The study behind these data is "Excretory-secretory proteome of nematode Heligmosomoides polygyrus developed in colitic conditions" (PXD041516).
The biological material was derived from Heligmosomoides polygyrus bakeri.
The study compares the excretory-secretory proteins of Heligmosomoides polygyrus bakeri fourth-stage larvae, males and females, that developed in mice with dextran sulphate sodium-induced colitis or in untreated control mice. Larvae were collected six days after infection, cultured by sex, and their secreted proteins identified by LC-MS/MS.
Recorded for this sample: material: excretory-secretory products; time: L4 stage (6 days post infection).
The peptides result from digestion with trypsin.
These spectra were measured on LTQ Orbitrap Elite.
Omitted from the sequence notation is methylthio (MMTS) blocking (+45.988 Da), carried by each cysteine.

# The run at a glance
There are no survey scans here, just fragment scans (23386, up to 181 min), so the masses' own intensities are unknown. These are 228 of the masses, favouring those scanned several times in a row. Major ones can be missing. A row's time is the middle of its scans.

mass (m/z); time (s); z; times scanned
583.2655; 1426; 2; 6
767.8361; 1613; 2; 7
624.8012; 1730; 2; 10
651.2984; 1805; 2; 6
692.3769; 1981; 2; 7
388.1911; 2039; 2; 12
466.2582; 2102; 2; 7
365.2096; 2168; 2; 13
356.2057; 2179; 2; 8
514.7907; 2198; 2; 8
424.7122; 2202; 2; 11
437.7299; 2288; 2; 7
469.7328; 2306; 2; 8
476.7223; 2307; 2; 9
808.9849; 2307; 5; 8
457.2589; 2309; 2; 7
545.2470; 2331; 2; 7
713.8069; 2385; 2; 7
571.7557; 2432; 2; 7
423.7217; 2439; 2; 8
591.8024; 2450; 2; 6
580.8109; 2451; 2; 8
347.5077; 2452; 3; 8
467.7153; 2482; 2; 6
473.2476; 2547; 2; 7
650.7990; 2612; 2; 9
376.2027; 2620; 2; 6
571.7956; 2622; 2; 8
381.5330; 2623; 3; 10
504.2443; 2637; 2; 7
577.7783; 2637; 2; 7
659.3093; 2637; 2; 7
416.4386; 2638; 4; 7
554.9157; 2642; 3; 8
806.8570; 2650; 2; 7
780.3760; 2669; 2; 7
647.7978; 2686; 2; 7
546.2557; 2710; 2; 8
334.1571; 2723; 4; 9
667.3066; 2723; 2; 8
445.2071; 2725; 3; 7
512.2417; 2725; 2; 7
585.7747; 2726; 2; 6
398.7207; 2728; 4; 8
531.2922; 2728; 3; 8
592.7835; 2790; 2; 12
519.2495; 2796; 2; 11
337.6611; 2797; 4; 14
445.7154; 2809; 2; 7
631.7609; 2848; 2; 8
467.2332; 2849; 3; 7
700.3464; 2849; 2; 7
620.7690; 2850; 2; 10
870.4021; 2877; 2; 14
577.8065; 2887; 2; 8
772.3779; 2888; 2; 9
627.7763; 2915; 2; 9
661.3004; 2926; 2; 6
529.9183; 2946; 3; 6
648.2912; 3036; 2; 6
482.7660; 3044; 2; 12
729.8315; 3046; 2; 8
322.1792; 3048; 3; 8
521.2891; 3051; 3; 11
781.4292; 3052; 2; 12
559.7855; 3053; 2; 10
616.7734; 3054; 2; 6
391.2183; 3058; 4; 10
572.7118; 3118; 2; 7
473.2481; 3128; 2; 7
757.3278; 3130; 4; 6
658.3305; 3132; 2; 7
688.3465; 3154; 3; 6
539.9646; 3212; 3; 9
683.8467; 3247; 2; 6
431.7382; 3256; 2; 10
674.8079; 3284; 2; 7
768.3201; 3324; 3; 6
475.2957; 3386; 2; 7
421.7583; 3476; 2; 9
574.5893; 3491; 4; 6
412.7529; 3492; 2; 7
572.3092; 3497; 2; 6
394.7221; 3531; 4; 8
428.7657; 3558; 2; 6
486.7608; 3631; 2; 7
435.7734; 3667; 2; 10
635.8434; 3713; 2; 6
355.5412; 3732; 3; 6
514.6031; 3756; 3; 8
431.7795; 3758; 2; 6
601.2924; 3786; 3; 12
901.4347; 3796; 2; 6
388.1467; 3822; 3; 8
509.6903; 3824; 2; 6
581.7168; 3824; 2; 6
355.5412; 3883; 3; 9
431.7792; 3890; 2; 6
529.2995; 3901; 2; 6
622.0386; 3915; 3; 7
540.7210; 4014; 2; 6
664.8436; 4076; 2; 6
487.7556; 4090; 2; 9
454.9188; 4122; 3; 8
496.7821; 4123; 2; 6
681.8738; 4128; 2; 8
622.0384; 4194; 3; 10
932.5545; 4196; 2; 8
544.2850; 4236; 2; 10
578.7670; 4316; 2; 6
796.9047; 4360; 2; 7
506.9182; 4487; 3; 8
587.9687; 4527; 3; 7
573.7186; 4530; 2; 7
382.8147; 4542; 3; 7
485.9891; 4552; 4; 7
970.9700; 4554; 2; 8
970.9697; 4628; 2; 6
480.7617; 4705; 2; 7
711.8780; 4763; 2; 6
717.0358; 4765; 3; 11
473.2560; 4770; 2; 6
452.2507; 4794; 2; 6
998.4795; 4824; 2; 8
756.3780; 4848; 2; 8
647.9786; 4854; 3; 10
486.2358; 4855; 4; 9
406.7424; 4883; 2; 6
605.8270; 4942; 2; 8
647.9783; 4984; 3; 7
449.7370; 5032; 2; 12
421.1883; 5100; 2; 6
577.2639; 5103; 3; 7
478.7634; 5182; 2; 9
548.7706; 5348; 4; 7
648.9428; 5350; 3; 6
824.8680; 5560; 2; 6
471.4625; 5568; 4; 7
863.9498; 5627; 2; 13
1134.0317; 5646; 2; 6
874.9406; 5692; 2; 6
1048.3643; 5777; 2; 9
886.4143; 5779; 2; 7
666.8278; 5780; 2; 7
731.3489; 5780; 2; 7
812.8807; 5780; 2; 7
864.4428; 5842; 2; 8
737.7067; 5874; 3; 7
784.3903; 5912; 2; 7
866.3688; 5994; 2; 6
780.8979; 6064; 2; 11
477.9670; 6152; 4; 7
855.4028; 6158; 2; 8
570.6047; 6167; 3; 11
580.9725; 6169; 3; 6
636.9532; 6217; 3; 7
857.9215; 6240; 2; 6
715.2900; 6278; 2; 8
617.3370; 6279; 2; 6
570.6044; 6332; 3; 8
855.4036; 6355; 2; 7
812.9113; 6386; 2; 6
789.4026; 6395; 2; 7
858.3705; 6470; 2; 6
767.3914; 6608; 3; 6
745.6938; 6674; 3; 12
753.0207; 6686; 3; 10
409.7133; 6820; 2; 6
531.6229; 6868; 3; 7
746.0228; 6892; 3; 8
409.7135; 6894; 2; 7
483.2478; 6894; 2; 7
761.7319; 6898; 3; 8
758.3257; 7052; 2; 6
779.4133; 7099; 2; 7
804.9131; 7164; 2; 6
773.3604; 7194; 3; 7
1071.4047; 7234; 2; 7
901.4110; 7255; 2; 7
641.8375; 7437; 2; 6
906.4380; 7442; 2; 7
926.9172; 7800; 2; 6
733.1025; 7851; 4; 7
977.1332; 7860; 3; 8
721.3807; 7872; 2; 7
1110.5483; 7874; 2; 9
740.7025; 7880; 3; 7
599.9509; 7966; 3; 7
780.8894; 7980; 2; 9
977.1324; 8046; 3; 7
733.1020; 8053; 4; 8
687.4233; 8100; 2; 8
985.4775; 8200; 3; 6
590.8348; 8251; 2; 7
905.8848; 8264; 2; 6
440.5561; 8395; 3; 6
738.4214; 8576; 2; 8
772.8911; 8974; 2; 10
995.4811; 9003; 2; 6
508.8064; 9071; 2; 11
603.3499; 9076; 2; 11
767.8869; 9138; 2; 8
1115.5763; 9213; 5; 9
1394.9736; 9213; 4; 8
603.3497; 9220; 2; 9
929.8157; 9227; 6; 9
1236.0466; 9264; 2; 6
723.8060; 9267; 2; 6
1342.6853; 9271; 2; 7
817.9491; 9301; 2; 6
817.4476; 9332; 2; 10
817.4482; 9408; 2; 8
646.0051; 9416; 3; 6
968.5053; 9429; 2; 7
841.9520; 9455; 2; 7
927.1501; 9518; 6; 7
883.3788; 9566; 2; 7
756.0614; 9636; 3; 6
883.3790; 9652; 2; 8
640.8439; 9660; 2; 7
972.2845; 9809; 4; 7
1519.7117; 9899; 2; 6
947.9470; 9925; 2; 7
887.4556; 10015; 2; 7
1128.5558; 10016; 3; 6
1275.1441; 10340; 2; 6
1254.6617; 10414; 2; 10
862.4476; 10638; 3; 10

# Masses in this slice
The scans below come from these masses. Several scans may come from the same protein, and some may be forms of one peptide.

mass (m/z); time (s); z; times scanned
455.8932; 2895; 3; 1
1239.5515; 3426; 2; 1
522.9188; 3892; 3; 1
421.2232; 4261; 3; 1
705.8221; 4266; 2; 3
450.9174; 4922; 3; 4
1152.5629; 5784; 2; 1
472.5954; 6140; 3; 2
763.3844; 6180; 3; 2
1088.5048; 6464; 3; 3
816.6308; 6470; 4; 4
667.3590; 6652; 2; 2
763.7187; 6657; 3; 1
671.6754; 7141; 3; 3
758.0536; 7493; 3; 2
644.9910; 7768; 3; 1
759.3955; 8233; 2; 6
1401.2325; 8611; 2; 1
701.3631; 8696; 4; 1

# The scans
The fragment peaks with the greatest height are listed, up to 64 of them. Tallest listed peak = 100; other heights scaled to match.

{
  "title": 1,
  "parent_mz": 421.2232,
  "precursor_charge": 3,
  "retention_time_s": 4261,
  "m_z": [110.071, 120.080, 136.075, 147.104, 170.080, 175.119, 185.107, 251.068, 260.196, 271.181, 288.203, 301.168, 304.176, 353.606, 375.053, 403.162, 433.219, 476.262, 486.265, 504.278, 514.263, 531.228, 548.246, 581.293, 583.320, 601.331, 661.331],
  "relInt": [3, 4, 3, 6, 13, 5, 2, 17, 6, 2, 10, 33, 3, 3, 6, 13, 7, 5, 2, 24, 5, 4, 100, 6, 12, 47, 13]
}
Possible identities:
- RFEDIPSEIR (high)
Source protein: Fatty-acid and retinol-binding protein 1 (HPBE_LOCUS12591, A0A3P8D9C1)
Marked peaks: 175.119 (y1) | 288.203 (y2) | 504.278 (y4) | 601.331 (y5) | 301.168 (y5^2+) | 304.176 (b2) | 433.219 (b3) | 548.246 (b4) | 661.331 (b5) | 486.265 (y4-H2O) | 583.320 (y5-H2O) | 120.080 (imm F)

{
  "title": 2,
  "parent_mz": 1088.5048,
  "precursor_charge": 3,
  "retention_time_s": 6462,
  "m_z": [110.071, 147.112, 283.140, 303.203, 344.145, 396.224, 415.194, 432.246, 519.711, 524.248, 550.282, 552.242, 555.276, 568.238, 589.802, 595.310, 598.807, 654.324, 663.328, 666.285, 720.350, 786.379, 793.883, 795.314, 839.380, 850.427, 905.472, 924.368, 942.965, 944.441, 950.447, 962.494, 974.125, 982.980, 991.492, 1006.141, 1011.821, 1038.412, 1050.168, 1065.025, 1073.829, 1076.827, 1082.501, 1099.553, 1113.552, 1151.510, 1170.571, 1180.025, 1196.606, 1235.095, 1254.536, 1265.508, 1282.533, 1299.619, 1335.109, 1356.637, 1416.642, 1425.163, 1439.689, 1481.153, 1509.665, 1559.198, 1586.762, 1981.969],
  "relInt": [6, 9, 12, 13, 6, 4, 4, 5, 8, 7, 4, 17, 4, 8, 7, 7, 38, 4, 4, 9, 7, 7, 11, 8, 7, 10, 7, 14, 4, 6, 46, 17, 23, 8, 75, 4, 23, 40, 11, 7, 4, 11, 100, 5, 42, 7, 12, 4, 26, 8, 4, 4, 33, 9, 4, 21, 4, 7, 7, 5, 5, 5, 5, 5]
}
Possible identities:
- DDIAHNEENPFPGQLFNEPHGPNVYEGVK (high)
Source protein: legumain (A0A8L8JU57)
Marked peaks: 147.112 (y1) | 303.203 (y3) | 432.246 (y4) | 595.310 (y5) | 905.472 (y8) | 962.494 (y9) | 1099.553 (y10) | 550.282 (y10^2+) | 1196.606 (y11) | 598.807 (y11^2+) | 663.328 (y12^2+) | 1439.689 (y13) | 720.350 (y13^2+) | 1586.762 (y14) | 793.883 (y14^2+) | 850.427 (y15^2+) | 942.965 (y17^2+) | 1981.969 (y18) | 991.492 (y18^2+) | 1065.025 (y19^2+) | 1113.552 (y20^2+) | 1170.571 (y21^2+) | 1235.095 (y22^2+) | 1299.619 (y23^2+) | 1356.637 (y24^2+) | 1425.163 (y25^2+) | 974.125 (y26^3+) | 1011.821 (y27^3+) | 1050.168 (y28^3+) | 344.145 (b3) | 552.242 (b5) | 666.285 (b6) | 924.368 (b8) | 1038.412 (b9) | 519.711 (b9^2+) | 568.238 (b10^2+) | 1282.533 (b11) | 839.380 (b15^2+) | 1151.510 (b20^2+) | 1180.025 (b21^2+) | 1335.109 (b24^2+) | 1416.642 (b25^2+) | 1481.153 (b26^2+) | 1509.665 (b27^2+) | 1559.198 (b28^2+) | 589.802 (y11-H2O^2+) | 654.324 (y12-H2O^2+) | 982.980 (y18-NH3^2+) | 1265.508 (b11-NH3) | 524.248 (a5) | 1254.536 (a11) | 1082.501 (precursor-H2O^3+) | 283.140 (int(PGQ)) | 396.224 (int(PGQL)) | 110.071 (imm H)

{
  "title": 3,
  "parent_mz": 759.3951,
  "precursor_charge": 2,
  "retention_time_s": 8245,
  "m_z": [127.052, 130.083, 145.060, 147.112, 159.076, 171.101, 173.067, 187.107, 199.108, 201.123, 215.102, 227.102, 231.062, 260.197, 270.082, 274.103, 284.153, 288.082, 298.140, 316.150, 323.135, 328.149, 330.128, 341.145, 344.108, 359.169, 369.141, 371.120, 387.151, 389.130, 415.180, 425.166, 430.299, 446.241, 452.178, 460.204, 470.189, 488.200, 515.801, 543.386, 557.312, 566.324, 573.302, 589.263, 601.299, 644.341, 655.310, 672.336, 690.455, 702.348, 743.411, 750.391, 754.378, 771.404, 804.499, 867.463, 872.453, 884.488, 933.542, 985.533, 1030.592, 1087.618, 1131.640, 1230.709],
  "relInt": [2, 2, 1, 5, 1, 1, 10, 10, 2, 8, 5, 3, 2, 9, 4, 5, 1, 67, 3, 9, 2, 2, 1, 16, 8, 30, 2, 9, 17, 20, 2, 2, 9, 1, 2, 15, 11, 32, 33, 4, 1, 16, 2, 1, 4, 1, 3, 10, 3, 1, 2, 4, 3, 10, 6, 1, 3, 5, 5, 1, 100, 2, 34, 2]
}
Possible identities:
- GDDVTPENFLAVLK (high)
Source protein: legumain (A0A8L8JU57)
Marked peaks: 147.112 (y1) | 260.197 (y2) | 430.299 (y4) | 543.386 (y5) | 690.455 (y6) | 804.499 (y7) | 933.542 (y8) | 1030.592 (y9) | 515.801 (y9^2+) | 1131.640 (y10) | 566.324 (y10^2+) | 1230.709 (y11) | 288.082 (b3) | 387.151 (b4) | 488.200 (b5) | 369.141 (b4-H2O) | 470.189 (b5-H2O) | 145.060 (a2) | 460.204 (a5) | 750.391 (precursor-H2O^2+) | 187.107 (int(DV-CO)) | 199.108 (int(TP)) | 201.123 (int(VT)) | 215.102 (int(DV)) | 227.102 (int(PE)) | 231.062 (int(DD)) | 298.140 (int(DVT-H2O)) | 316.150 (int(DVT)) | 323.135 (int(PEN-H2O)) | 328.149 (int(TPE)) | 330.128 (int(DDV)) | 341.145 (int(PEN)) | 446.241 (int(NFLA)) | 601.299 (int(PENFL)) | 672.336 (int(PENFLA))

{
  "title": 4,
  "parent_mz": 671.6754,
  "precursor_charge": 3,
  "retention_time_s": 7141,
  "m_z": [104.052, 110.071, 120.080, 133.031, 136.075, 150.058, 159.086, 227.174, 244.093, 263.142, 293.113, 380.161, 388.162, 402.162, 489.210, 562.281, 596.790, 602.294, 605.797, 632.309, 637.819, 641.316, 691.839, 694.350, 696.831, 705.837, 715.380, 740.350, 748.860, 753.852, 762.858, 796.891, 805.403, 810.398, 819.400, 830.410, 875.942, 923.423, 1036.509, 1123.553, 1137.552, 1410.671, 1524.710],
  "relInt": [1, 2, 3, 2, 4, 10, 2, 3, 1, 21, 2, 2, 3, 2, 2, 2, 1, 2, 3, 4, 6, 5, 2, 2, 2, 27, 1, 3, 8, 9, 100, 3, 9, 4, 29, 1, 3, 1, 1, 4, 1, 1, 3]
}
Possible identities:
- SYHTLIDHGVSAENIILM (high)
Source protein: legumain (A0A8L8JU57)
Marked peaks: 150.058 (y1) | 263.142 (y2) | 388.162 (b3) | 489.210 (b4) | 602.294 (b5) | 715.380 (b6) | 830.410 (b7) | 1123.553 (b10) | 562.281 (b10^2+) | 605.797 (b11^2+) | 641.316 (b12^2+) | 1410.671 (b13) | 705.837 (b13^2+) | 1524.710 (b14) | 762.858 (b14^2+) | 819.400 (b15^2+) | 875.942 (b16^2+) | 596.790 (b11-H2O^2+) | 632.309 (b12-H2O^2+) | 696.831 (b13-H2O^2+) | 753.852 (b14-H2O^2+) | 810.398 (b15-H2O^2+) | 227.174 (int(LI)) | 244.093 (int(EN)) | 402.162 (int(SAEN)) | 104.052 (imm M) | 110.071 (imm H) | 136.075 (imm Y)

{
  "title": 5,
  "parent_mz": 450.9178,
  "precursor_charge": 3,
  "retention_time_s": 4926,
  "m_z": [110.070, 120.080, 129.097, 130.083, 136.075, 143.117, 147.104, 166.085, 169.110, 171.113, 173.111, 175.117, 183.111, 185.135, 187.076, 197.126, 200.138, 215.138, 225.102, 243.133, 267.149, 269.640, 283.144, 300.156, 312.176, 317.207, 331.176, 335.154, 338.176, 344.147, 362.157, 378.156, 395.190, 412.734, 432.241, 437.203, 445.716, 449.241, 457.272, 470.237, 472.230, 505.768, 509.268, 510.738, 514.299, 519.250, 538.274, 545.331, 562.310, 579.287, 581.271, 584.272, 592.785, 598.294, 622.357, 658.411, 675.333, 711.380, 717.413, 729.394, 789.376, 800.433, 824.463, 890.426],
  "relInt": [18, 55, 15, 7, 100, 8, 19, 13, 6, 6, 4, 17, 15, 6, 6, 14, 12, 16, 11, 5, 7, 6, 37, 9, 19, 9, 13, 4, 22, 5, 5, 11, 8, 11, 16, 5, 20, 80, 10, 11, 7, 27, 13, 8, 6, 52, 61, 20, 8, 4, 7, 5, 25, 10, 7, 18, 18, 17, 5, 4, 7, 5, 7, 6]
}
Possible identities:
- QVIGEILQHADK (fairly high)
Source protein: Fatty-acid and retinol-binding protein 1 (HPBE_LOCUS12591, A0A3P8D9C1)
Marked peaks: 470.237 (y4) | 598.294 (y5) | 711.380 (y6) | 824.463 (y7) | 412.734 (y7^2+) | 505.768 (y9^2+) | 562.310 (y10^2+) | 581.271 (y5-NH3) | 509.268 (b5-H2O) | 622.357 (b6-H2O) | 200.138 (a2) | 110.070 (imm H)

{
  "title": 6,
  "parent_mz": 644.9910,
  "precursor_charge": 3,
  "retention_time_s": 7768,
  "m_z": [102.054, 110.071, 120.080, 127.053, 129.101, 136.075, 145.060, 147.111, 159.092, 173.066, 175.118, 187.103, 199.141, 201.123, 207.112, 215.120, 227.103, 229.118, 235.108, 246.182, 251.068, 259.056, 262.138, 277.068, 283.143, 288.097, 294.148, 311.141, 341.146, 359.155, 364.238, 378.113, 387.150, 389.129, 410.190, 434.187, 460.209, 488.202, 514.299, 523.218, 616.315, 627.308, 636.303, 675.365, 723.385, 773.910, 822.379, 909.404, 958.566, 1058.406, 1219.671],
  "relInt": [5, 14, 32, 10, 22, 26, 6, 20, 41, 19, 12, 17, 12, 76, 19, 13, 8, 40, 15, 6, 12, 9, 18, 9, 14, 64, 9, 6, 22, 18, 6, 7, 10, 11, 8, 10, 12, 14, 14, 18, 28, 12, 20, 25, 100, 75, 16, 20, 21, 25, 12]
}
Compared with scan 3, this peptide measures about 415.18 Da heavier. Recurring here: that scan's b4, b5 and y1. Moved by the same mass, divided by the ion's charge: that scan's y2 to 675.365 (y6 here), y5 to 958.566 (y9 here), y7 to 1219.671 (y11 here), y9^2+ to 723.385 (y13^2+ here), y10^2+ to 773.910 (y14^2+ here).
Possible identities:
- GDDVTPENFLAVLKGDDK (fairly high)
Source protein: legumain (A0A8L8JU57)
Marked peaks: 147.111 (y1) | 262.138 (y2) | 434.187 (y4) | 675.365 (y6) | 958.566 (y9) | 1219.671 (y11) | 723.385 (y13^2+) | 773.910 (y14^2+) | 387.150 (b4) | 488.202 (b5) | 129.101 (y1-H2O) | 359.155 (y3-H2O) | 145.060 (a2) | 341.146 (int(PEN)) | 102.054 (imm E) | 120.080 (imm F)

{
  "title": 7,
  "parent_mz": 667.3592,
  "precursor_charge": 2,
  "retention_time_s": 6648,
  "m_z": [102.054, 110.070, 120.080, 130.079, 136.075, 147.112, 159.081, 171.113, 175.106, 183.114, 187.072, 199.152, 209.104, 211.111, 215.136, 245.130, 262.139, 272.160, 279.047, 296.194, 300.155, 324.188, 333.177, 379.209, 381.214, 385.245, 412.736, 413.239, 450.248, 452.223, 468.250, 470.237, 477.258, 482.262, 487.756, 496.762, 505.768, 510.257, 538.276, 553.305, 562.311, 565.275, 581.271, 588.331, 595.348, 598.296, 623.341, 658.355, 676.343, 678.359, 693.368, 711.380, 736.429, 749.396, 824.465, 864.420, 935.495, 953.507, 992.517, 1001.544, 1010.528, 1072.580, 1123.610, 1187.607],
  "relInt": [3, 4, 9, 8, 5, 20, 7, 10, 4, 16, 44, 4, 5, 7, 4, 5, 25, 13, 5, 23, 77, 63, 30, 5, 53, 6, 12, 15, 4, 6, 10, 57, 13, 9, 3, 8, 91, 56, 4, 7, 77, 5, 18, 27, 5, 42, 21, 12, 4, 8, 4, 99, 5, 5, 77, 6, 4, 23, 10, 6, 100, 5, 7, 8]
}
Relative to scan 5, this peptide measures about 17.03 Da lighter. Shared peaks include scan 5's y4, y5, y6, y7, y7^2+, y9^2+ and y10^2+.
Possible identities:
- [Gln->pyro-Glu]-QVIGEILQHADK (high)
Source protein: Fatty-acid and retinol-binding protein 1 (HPBE_LOCUS12591, A0A3P8D9C1)
Marked peaks: 147.112 (y1) | 262.139 (y2) | 333.177 (y3) | 470.237 (y4) | 598.296 (y5) | 711.380 (y6) | 824.465 (y7) | 412.736 (y7^2+) | 953.507 (y8) | 477.258 (y8^2+) | 1010.528 (y9) | 505.768 (y9^2+) | 1123.610 (y10) | 562.311 (y10^2+) | 211.111 (b2) | 381.214 (b4) | 510.257 (b5) | 623.341 (b6) | 736.429 (b7) | 1001.544 (b9) | 1072.580 (b10) | 1187.607 (b11) | 452.223 (y4-H2O) | 581.271 (y5-NH3) | 693.368 (y6-H2O) | 935.495 (y8-H2O) | 468.250 (y8-H2O^2+) | 992.517 (y9-H2O) | 496.762 (y9-H2O^2+) | 553.305 (y10-H2O^2+) | 183.114 (a2) | 296.194 (a3) | 482.262 (a5) | 595.348 (a6) | 658.355 (precursor-H2O^2+) | 171.113 (int(IG)) | 187.072 (int(GE)) | 209.104 (int(HA)) | 300.155 (int(IGE)) | 379.209 (int(LQH)) | 413.239 (int(IGEI)) | 450.248 (int(LQHA)) | 102.054 (imm E) | 110.070 (imm H)

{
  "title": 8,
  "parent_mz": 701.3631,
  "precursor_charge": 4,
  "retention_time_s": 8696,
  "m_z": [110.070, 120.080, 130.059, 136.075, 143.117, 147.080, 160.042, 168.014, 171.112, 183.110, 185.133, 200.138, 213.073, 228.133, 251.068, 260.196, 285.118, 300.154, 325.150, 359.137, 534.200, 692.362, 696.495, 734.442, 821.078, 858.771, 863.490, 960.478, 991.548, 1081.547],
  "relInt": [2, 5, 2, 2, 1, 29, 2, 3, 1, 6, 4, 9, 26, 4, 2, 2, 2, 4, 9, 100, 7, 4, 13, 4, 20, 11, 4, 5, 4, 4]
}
Possible identities:
- QVIGEILQ[Deamidated]HADKFNTDQEVLDFLK at M+1 (low)
- QVIGEILQHADKFN[Deamidated]TDQEVLDFLK at M+1 (very low)
Source protein: Fatty-acid and retinol-binding protein 1 (HPBE_LOCUS12591, A0A3P8D9C1), if the peptide is right
Marked peaks, assuming the first: 260.196 (y2) | 734.442 (y6) | 863.490 (y7) | 991.548 (y8) | 960.478 (y16^2+) | 1081.547 (y18^2+) | 821.078 (y21^3+) | 858.771 (y22^3+) | 228.133 (b2) | 200.138 (a2) | 300.154 (int(IGE)) | 110.070 (imm H) | 120.080 (imm F)

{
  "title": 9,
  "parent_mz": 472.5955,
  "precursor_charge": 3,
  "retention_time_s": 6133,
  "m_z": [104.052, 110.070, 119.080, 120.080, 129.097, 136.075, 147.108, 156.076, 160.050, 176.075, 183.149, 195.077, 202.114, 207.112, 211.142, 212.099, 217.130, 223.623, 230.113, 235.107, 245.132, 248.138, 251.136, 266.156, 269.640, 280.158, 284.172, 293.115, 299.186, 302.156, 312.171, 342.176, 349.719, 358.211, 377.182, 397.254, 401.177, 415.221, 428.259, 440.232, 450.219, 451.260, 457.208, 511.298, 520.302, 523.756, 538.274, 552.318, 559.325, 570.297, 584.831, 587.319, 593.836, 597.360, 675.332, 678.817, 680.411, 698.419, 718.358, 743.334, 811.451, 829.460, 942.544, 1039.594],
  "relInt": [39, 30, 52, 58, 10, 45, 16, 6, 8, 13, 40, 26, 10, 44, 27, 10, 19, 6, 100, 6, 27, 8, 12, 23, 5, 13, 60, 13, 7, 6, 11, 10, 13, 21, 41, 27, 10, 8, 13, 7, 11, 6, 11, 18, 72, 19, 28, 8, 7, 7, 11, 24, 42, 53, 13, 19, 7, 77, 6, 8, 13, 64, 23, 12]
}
Possible identities:
- TQFPIMTSIIHK (high)
Source protein: Fatty-acid and retinol-binding protein 1 (HPBE_LOCUS12591, A0A3P8D9C1)
Marked peaks: 284.172 (y2) | 397.254 (y3) | 299.186 (y5^2+) | 698.419 (y6) | 829.460 (y7) | 942.544 (y8) | 1039.594 (y9) | 520.302 (y9^2+) | 593.836 (y10^2+) | 230.113 (b2) | 377.182 (b3) | 587.319 (b5) | 718.358 (b6) | 680.411 (y6-H2O) | 811.451 (y7-H2O) | 511.298 (y9-H2O^2+) | 584.831 (y10-H2O^2+) | 457.208 (b4-NH3) | 570.297 (b5-NH3) | 559.325 (a5) | 245.132 (int(IM)) | 358.211 (int(FPI)) | 104.052 (imm M) | 110.070 (imm H) | 120.080 (imm F)

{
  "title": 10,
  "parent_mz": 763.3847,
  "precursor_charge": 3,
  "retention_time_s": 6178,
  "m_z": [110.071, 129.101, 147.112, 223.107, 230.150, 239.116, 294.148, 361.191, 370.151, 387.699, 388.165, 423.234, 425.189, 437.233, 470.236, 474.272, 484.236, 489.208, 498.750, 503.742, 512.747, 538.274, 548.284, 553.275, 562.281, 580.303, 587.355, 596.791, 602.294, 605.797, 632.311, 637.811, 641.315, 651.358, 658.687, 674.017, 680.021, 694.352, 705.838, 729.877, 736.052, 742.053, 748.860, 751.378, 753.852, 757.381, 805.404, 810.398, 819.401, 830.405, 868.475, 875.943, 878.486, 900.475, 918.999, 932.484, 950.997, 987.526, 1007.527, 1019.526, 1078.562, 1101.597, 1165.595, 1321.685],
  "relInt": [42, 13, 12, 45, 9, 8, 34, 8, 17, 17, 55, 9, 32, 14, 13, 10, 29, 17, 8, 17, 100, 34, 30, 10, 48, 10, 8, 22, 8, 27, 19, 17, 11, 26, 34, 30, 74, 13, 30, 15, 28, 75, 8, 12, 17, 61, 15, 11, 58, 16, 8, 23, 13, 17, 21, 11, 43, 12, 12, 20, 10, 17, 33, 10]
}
Relative to scan 4, the neutral mass is about 275.13 Da heavier. The peaks in common include that scan's b5, b7, b10^2+, b11^2+, b12^2+, b13^2+, b15^2+ and b16^2+. Shifted by that mass: that scan's y1 to 425.189 (y3 here), y2 to 538.274 (y4 here).
Possible identities:
- SYHTLIDHGVSAENIILMM[Oxidation]K (fairly high)
- SYHTLIDHGVSAENIILM[Oxidation]MK (very low)
These differ only in where the modification sits.
Source protein: legumain (A0A8L8JU57)
Marked peaks, assuming the first: 147.112 (y1) | 294.148 (y2) | 425.189 (y3) | 538.274 (y4) | 651.358 (y5) | 878.486 (y7) | 1007.527 (y8) | 1078.562 (y9) | 1165.595 (y10) | 1321.685 (y12) | 729.877 (y13^2+) | 900.475 (y16^2+) | 950.997 (y17^2+) | 1019.526 (y18^2+) | 680.021 (y18^3+) | 388.165 (b3) | 489.208 (b4) | 602.294 (b5) | 830.405 (b7) | 484.236 (b8^2+) | 512.747 (b9^2+) | 562.281 (b10^2+) | 605.797 (b11^2+) | 641.315 (b12^2+) | 705.838 (b13^2+) | 819.401 (b15^2+) | 875.943 (b16^2+) | 932.484 (b17^2+) | 129.101 (y1-H2O) | 230.150 (y2-CH4SO) | 361.191 (y3-CH4SO) | 474.272 (y4-CH4SO) | 1101.597 (y10-CH4SO) | 868.475 (y16-CH4SO^2+) | 918.999 (y17-CH4SO^2+) | 987.526 (y18-CH4SO^2+) | 370.151 (b3-H2O) | 503.742 (b9-H2O^2+) | 553.275 (b10-H2O^2+) | 596.791 (b11-H2O^2+) | 632.311 (b12-H2O^2+) | 753.852 (b14-H2O^2+) | 810.398 (b15-H2O^2+) | 223.107 (a2) | 742.053 (precursor-CH4SO^3+) | 757.381 (precursor-H2O^3+) | 239.116 (int(HT)) | 110.071 (imm H)

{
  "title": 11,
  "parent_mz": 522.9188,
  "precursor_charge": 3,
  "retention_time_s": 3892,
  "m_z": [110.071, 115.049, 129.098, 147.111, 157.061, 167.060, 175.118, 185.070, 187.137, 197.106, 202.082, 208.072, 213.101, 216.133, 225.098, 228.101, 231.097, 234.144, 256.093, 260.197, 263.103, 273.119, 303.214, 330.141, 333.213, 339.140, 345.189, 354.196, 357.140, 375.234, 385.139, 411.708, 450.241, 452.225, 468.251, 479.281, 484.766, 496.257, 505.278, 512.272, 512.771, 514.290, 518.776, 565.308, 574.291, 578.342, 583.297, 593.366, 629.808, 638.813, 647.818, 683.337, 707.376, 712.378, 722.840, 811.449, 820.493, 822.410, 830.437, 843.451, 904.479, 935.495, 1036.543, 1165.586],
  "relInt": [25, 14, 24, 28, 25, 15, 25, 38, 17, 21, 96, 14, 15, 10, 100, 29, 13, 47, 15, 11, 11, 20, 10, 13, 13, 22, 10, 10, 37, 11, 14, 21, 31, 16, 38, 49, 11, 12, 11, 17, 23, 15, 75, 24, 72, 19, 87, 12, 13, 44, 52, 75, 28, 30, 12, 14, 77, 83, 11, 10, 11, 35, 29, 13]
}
Possible identities:
- SNAEETLDEQFKR (high)
Source protein: legumain (A0A8L8JU57)
Marked peaks: 175.118 (y1) | 303.214 (y2) | 578.342 (y4) | 354.196 (y5^2+) | 822.410 (y6) | 411.708 (y6^2+) | 935.495 (y7) | 468.251 (y7^2+) | 1036.543 (y8) | 518.776 (y8^2+) | 1165.586 (y9) | 583.297 (y9^2+) | 647.818 (y10^2+) | 683.337 (y11^2+) | 202.082 (b2) | 273.119 (b3) | 345.189 (y5-H2O^2+) | 574.291 (y9-H2O^2+) | 638.813 (y10-H2O^2+) | 256.093 (b3-NH3) | 385.139 (b4-NH3) | 231.097 (int(ET))
Likely also present: SHNLLFVSK (2+), giving 147.111 (y1) | 225.098 (b2) | 234.144 (y2) | 333.213 (y3) | 339.140 (b3) | 452.225 (b4) | 565.308 (b5) | 593.366 (y5) | 712.378 (b6) | 811.449 (b7) | 820.493 (y7)

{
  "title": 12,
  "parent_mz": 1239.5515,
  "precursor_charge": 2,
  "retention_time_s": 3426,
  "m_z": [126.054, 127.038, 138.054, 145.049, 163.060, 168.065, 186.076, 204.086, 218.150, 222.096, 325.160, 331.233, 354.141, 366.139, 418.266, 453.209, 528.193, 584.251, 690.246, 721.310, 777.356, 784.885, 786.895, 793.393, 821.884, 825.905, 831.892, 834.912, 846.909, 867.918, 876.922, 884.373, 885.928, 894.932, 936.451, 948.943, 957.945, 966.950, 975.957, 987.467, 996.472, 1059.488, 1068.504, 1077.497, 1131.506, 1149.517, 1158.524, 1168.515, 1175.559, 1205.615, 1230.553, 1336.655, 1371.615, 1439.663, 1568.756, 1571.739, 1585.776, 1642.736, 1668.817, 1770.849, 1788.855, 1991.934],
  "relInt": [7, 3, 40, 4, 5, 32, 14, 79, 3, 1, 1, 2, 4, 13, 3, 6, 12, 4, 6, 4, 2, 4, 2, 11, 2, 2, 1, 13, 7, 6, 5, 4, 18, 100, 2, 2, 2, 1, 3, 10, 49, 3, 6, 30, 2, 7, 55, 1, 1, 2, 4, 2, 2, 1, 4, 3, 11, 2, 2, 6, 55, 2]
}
Possible identities:
- ESHVMHYGN[Glycan:HexNAc2Hex3]LSIAK (fairly high)
Source protein: legumain (A0A8L8JU57)
Marked peaks: 218.150 (y2) | 331.233 (y3) | 418.266 (y4) | 354.141 (b3) | 453.209 (b4) | 584.251 (b5) | 721.310 (b6) | 884.373 (b7) | 1168.515 (b10) | 1439.663 (b13) | 138.054 (ox HexNAc fragment) | 168.065 (ox HexNAc-2H2O) | 186.076 (ox HexNAc-H2O) | 204.086 (ox HexNAc) | 366.139 (ox HexHexNAc) | 528.193 (ox Hex2HexNAc) | 793.393 (Y0^2+) | 894.932 (Y1^2+) | 996.472 (Y2^2+) | 1077.497 (Y3^2+) | 1158.524 (Y4^2+) | 1585.776 (Y0) | 1788.855 (Y1) | 1991.934 (Y2)

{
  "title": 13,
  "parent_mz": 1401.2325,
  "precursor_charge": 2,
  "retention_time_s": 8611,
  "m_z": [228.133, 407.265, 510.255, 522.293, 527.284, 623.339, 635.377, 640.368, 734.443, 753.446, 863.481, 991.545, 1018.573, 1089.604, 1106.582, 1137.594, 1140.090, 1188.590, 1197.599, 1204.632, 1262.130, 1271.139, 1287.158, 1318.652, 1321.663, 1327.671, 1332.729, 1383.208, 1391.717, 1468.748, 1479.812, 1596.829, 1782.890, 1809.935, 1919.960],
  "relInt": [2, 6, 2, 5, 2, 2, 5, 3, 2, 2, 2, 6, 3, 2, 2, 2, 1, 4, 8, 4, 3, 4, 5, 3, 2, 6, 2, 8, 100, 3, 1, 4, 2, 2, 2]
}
Possible identities:
- QVIGEILQHADKFNTDQEVLDFLK at M+1 (high)
Source protein: Fatty-acid and retinol-binding protein 1 (HPBE_LOCUS12591, A0A3P8D9C1)
Marked peaks: 407.265 (y3) | 522.293 (y4) | 635.377 (y5) | 734.443 (y6) | 863.481 (y7) | 991.545 (y8) | 1106.582 (y9) | 1321.663 (y11) | 1468.748 (y12) | 1596.829 (y13) | 1782.890 (y15) | 1919.960 (y16) | 1137.594 (y19^2+) | 1287.158 (y22^2+) | 228.133 (b2) | 527.284 (b5) | 640.368 (b6) | 753.446 (b7) | 1018.573 (b9) | 1089.604 (b10) | 1204.632 (b11) | 1332.729 (b12) | 1479.812 (b13) | 1809.935 (b16) | 1140.090 (b20^2+) | 1197.599 (b21^2+) | 1271.139 (b22^2+) | 1327.671 (b23^2+) | 510.255 (b5-NH3) | 623.339 (b6-NH3) | 1188.590 (b21-H2O^2+) | 1262.130 (b22-H2O^2+) | 1318.652 (b23-H2O^2+) | 1391.717 (precursor-H2O^2+)

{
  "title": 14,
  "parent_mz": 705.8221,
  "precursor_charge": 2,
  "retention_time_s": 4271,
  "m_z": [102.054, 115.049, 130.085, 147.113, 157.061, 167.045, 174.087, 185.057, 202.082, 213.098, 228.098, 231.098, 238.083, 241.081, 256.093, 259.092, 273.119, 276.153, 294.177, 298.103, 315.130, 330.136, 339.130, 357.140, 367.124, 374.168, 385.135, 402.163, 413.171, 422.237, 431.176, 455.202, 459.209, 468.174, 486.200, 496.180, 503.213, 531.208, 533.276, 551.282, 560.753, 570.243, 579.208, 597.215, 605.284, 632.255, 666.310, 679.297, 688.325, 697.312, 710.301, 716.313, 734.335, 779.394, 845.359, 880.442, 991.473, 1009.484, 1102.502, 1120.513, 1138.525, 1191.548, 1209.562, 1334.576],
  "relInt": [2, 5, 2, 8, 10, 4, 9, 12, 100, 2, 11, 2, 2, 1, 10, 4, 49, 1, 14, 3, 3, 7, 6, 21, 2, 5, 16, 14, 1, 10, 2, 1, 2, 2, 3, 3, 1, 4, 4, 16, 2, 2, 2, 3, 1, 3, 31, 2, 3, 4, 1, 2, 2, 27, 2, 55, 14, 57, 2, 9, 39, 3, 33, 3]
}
Relative to scan 11, the neutral mass is about 156.10 Da lighter. Shared peaks include scan 11's b2 and b3. Shifted by that mass: scan 11's y2 to 147.113 (y1 here), y4 to 422.237 (y3 here), y6 to 666.310 (y5 here), y7 to 779.394 (y6 here), y8 to 880.442 (y7 here).
Possible identities:
- SNAEETLDEQFK (high)
Source protein: legumain (A0A8L8JU57)
Marked peaks: 147.113 (y1) | 294.177 (y2) | 422.237 (y3) | 551.282 (y4) | 666.310 (y5) | 779.394 (y6) | 880.442 (y7) | 1009.484 (y8) | 1138.525 (y9) | 1209.562 (y10) | 605.284 (y10^2+) | 202.082 (b2) | 273.119 (b3) | 402.163 (b4) | 531.208 (b5) | 632.255 (b6) | 130.085 (y1-NH3) | 533.276 (y4-H2O) | 991.473 (y8-H2O) | 1120.513 (y9-H2O) | 1191.548 (y10-H2O) | 185.057 (b2-NH3) | 256.093 (b3-NH3) | 385.135 (b4-NH3) | 174.087 (a2) | 374.168 (a4) | 503.213 (a5) | 697.312 (precursor-NH3^2+) | 231.098 (int(ET)) | 241.081 (int(EE-H2O)) | 259.092 (int(EE)) | 315.130 (int(NAE)) | 431.176 (int(AEET)) | 459.209 (int(ETLD)) | 102.054 (imm E)

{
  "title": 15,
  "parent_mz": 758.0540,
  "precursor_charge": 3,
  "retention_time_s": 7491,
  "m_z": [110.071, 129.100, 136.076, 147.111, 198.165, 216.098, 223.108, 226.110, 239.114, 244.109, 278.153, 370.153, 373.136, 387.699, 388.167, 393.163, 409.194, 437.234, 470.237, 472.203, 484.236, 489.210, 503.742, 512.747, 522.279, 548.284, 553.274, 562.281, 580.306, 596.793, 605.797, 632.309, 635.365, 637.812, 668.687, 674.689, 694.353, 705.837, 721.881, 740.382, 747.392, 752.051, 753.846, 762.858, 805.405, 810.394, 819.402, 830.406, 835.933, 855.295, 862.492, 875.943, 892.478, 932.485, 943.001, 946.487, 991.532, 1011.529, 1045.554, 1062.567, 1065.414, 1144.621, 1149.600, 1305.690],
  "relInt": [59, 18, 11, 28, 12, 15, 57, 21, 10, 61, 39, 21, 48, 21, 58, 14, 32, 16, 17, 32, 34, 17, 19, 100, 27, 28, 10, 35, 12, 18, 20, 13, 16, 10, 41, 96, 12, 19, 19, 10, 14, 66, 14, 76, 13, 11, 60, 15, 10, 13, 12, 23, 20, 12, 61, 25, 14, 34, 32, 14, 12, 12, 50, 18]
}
Relative to scan 10, the neutral mass is about 15.99 Da lighter. Shared peaks include that scan's b9^2+, b10^2+, b11^2+, b13^2+, b15^2+, b16^2+, b17^2+ and y1. Moved by the same mass: that scan's y2 to 278.153, y3 to 409.194, y4 to 522.279, y5 to 635.365, y7 to 862.492.
Possible identities:
- SYHTLIDHGVSAENIILMMK (high)
Source protein: legumain (A0A8L8JU57)
Marked peaks: 147.111 (y1) | 278.153 (y2) | 409.194 (y3) | 522.279 (y4) | 635.365 (y5) | 862.492 (y7) | 991.532 (y8) | 1062.567 (y9) | 1149.600 (y10) | 1305.690 (y12) | 721.881 (y13^2+) | 835.933 (y15^2+) | 892.478 (y16^2+) | 943.001 (y17^2+) | 1011.529 (y18^2+) | 674.689 (y18^3+) | 489.210 (b4) | 830.406 (b7) | 484.236 (b8^2+) | 512.747 (b9^2+) | 562.281 (b10^2+) | 605.797 (b11^2+) | 705.837 (b13^2+) | 762.858 (b14^2+) | 819.402 (b15^2+) | 875.943 (b16^2+) | 932.485 (b17^2+) | 370.153 (b3-H2O) | 503.742 (b9-H2O^2+) | 553.274 (b10-H2O^2+) | 596.793 (b11-H2O^2+) | 632.309 (b12-H2O^2+) | 753.846 (b14-H2O^2+) | 810.394 (b15-H2O^2+) | 223.108 (a2) | 752.051 (precursor-H2O^3+) | 239.114 (int(HT)) | 110.071 (imm H) | 136.076 (imm Y)

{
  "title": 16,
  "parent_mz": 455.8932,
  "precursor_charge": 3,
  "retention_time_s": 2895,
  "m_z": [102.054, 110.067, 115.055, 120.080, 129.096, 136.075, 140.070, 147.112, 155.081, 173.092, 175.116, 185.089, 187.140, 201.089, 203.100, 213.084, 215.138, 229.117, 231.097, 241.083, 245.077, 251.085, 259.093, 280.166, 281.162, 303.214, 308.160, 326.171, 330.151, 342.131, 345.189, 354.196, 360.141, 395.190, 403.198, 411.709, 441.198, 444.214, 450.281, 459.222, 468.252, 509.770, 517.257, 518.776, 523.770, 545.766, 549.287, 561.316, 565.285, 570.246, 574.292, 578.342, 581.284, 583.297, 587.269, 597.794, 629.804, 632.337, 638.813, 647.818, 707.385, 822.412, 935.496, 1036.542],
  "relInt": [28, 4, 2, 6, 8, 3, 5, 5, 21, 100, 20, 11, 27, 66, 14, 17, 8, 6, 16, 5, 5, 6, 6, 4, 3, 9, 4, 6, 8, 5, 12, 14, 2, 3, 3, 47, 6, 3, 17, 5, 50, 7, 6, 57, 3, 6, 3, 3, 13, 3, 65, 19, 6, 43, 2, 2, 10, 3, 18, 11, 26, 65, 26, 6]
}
Compared with scan 11, the neutral mass is about 201.08 Da lighter. Recurring here: that scan's y6, y6^2+, y7, y7^2+, y8, y8^2+, y9^2+ and y10^2+.
Possible identities:
- AEETLDEQFKR (high)
Source protein: legumain (A0A8L8JU57)
Marked peaks: 303.214 (y2) | 450.281 (y3) | 578.342 (y4) | 707.385 (y5) | 354.196 (y5^2+) | 822.412 (y6) | 411.709 (y6^2+) | 935.496 (y7) | 468.252 (y7^2+) | 1036.542 (y8) | 518.776 (y8^2+) | 583.297 (y9^2+) | 647.818 (y10^2+) | 201.089 (b2) | 561.316 (y4-NH3) | 281.162 (y4-NH3^2+) | 345.189 (y5-H2O^2+) | 403.198 (y6-NH3^2+) | 509.770 (y8-H2O^2+) | 574.292 (y9-H2O^2+) | 638.813 (y10-H2O^2+) | 587.269 (b10-H2O^2+) | 173.092 (a2) | 215.138 (int(TL)) | 229.117 (int(LD)) | 231.097 (int(ET)) | 241.083 (int(EE-H2O)) | 245.077 (int(DE)) | 259.093 (int(EE)) | 342.131 (int(EET-H2O)) | 360.141 (int(EET)) | 102.054 (imm E) | 120.080 (imm F)

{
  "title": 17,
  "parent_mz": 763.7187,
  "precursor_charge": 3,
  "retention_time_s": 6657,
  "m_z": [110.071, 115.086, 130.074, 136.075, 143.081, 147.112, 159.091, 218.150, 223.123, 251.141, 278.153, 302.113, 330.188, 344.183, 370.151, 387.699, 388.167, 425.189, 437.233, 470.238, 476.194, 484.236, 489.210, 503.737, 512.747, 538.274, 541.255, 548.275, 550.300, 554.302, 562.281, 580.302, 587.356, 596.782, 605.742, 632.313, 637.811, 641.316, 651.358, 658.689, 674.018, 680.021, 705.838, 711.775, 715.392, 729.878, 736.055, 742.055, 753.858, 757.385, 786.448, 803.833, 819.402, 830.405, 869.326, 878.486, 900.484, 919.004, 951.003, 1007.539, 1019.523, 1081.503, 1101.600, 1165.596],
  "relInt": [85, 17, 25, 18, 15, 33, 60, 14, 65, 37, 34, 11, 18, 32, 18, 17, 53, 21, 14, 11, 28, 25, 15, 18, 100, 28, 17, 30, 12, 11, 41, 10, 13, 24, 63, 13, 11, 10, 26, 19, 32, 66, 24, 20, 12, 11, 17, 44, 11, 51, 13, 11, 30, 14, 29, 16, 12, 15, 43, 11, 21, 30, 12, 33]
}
Possible identities:
- SYHTLIDHGVSAENIILM[Oxidation]MK at M+1 (fairly high)
Source protein: legumain (A0A8L8JU57)
Marked peaks: 147.112 (y1) | 278.153 (y2) | 425.189 (y3) | 538.274 (y4) | 651.358 (y5) | 878.486 (y7) | 1165.596 (y10) | 729.878 (y13^2+) | 951.003 (y17^2+) | 1019.523 (y18^2+) | 680.021 (y18^3+) | 388.167 (b3) | 489.210 (b4) | 830.405 (b7) | 484.236 (b8^2+) | 512.747 (b9^2+) | 562.281 (b10^2+) | 641.316 (b12^2+) | 705.838 (b13^2+) | 819.402 (b15^2+) | 587.356 (y5-CH4SO) | 1101.600 (y10-CH4SO) | 919.004 (y17-CH4SO^2+) | 370.151 (b3-H2O) | 503.737 (b9-H2O^2+) | 632.313 (b12-H2O^2+) | 753.858 (b14-H2O^2+) | 742.055 (precursor-CH4SO^3+) | 757.385 (precursor-H2O^3+) | 110.071 (imm H) | 136.075 (imm Y)

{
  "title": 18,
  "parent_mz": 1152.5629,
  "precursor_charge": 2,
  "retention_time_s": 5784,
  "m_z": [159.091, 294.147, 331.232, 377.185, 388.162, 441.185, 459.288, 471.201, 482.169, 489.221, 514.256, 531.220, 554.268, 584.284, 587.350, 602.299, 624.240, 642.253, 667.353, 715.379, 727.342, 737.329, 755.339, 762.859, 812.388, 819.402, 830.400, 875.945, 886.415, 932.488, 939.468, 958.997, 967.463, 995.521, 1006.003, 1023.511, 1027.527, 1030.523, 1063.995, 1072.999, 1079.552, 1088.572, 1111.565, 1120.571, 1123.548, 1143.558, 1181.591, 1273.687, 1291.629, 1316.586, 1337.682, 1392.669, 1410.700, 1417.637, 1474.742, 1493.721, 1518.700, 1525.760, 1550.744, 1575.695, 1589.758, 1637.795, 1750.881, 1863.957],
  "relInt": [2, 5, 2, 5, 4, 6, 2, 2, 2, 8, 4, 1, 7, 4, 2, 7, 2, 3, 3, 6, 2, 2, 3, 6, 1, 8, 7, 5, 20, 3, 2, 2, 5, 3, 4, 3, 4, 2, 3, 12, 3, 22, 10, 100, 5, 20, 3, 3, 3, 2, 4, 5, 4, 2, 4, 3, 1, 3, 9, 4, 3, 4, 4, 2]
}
Relative to scan 10, the neutral mass is about 15.98 Da heavier. Shared peaks include that scan's b3, b5, b7, b15^2+, b16^2+, b17^2+ and y2. Shifted by that mass, divided by the ion's charge: scan 10's y5 to 667.353, y10 to 1181.591, y12 to 1337.682, y17^2+ to 958.997, y18^2+ to 1027.527.
Possible identities:
- SYHTLIDHGVSAENIILM[Oxidation]M[Oxidation]K (fairly high)
Source protein: legumain (A0A8L8JU57)
Marked peaks: 294.147 (y2) | 441.185 (y3) | 554.268 (y4) | 667.353 (y5) | 1181.591 (y10) | 1337.682 (y12) | 1474.742 (y13) | 1589.758 (y14) | 958.997 (y17^2+) | 1027.527 (y18^2+) | 388.162 (b3) | 602.299 (b5) | 715.379 (b6) | 830.400 (b7) | 967.463 (b8) | 1123.548 (b10) | 762.859 (b14^2+) | 1637.795 (b15) | 819.402 (b15^2+) | 1750.881 (b16) | 875.945 (b16^2+) | 1863.957 (b17) | 932.488 (b17^2+) | 1006.003 (b18^2+) | 377.185 (y3-CH4SO) | 1273.687 (y12-CH4SO) | 995.521 (y18-CH4SO^2+) | 471.201 (b4-H2O) | 584.284 (b5-H2O) | 812.388 (b7-H2O) | 1392.669 (b13-H2O) | 939.468 (a8) | 1120.571 (precursor-CH4SO^2+)

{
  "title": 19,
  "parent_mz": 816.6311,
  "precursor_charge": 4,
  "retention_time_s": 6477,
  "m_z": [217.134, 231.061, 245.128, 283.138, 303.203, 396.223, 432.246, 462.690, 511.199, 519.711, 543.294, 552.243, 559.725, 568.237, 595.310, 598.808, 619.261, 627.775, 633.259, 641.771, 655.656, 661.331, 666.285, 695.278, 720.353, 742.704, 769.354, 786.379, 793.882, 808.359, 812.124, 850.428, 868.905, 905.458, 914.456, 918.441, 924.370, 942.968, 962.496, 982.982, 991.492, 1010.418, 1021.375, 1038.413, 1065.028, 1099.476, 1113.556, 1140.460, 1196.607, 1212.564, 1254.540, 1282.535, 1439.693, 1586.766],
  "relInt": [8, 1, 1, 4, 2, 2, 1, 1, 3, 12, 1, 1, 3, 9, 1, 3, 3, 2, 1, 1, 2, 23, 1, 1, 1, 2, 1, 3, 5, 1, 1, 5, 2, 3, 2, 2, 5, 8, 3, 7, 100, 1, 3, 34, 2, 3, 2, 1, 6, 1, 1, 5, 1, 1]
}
Same neutral mass as scan 2, at another charge and at about the same time. The peaks in common include scan 2's y13^2+, y14, y14^2+, y15^2+, y17^2+, y18^2+, y19^2+ and y20^2+.
Possible identities:
- DDIAHNEENPFPGQLFNEPHGPNVYEGVK (high)
Source protein: legumain (A0A8L8JU57)
Marked peaks: 303.203 (y3) | 432.246 (y4) | 595.310 (y5) | 962.496 (y9) | 1196.607 (y11) | 598.808 (y11^2+) | 1439.693 (y13) | 720.353 (y13^2+) | 1586.766 (y14) | 793.882 (y14^2+) | 850.428 (y15^2+) | 914.456 (y16^2+) | 942.968 (y17^2+) | 991.492 (y18^2+) | 661.331 (y18^3+) | 1065.028 (y19^2+) | 1113.556 (y20^2+) | 742.704 (y20^3+) | 231.061 (b2) | 552.243 (b5) | 666.285 (b6) | 924.370 (b8) | 462.690 (b8^2+) | 1038.413 (b9) | 519.711 (b9^2+) | 568.237 (b10^2+) | 1282.535 (b11) | 641.771 (b11^2+) | 982.982 (y18-NH3^2+) | 511.199 (b9-NH3^2+) | 559.725 (b10-NH3^2+) | 633.259 (b11-NH3^2+) | 1010.418 (a9) | 1254.540 (a11) | 812.124 (precursor-H2O^4+) | 217.134 (int(PF-CO)) | 245.128 (int(PF)) | 396.223 (int(PGQL)) | 543.294 (int(PGQLF))

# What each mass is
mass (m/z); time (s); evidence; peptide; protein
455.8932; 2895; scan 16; AEETLDEQFKR; legumain (A0A8L8JU57)
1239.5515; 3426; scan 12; ESHVMHYGN[Glycan:HexNAc2Hex3]LSIAK; legumain (A0A8L8JU57)
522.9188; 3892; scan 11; SNAEETLDEQFKR; legumain (A0A8L8JU57)
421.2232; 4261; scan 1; RFEDIPSEIR; Fatty-acid and retinol-binding protein 1 (A0A3P8D9C1)
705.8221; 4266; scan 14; SNAEETLDEQFK; legumain (A0A8L8JU57)
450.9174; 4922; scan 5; QVIGEILQHADK; Fatty-acid and retinol-binding protein 1 (A0A3P8D9C1)
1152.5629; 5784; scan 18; SYHTLIDHGVSAENIILM[Oxidation]M[Oxidation]K; legumain (A0A8L8JU57)
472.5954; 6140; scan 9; TQFPIMTSIIHK; Fatty-acid and retinol-binding protein 1 (A0A3P8D9C1)
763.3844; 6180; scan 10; SYHTLIDHGVSAENIILMM[Oxidation]K (site uncertain); legumain (A0A8L8JU57)
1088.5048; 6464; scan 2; DDIAHNEENPFPGQLFNEPHGPNVYEGVK; legumain (A0A8L8JU57)
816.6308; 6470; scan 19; DDIAHNEENPFPGQLFNEPHGPNVYEGVK; legumain (A0A8L8JU57)
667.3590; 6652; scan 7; [Gln->pyro-Glu]-QVIGEILQHADK; Fatty-acid and retinol-binding protein 1 (A0A3P8D9C1)
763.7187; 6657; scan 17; SYHTLIDHGVSAENIILM[Oxidation]MK at M+1; legumain (A0A8L8JU57)
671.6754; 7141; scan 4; SYHTLIDHGVSAENIILM; legumain (A0A8L8JU57)
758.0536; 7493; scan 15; SYHTLIDHGVSAENIILMMK; legumain (A0A8L8JU57)
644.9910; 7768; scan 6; GDDVTPENFLAVLKGDDK; legumain (A0A8L8JU57)
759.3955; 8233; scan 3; GDDVTPENFLAVLK; legumain (A0A8L8JU57)
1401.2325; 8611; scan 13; QVIGEILQHADKFNTDQEVLDFLK at M+1; Fatty-acid and retinol-binding protein 1 (A0A3P8D9C1)
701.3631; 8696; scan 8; QVIGEILQ[Deamidated]HADKFNTDQEVLDFLK at M+1 (only a guess); Fatty-acid and retinol-binding protein 1 (A0A3P8D9C1), if the peptide is right

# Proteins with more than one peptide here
- Scans 1, 5, 7, 9 and 13: 4 peptides of Fatty-acid and retinol-binding protein 1 (HPBE_LOCUS12591, A0A3P8D9C1). These scans cover residues 22-31, 51-74 and 170-181 of its 187 residues. Scan 8 may belong here too.
- Scans 2, 3, 4, 6, 10, 11, 12, 14, 15, 16, 17, 18 and 19: 9 peptides of legumain (A0A8L8JU57). These scans cover residues 61-109, 119-136, 249-261 and 268-281 of its 398 residues.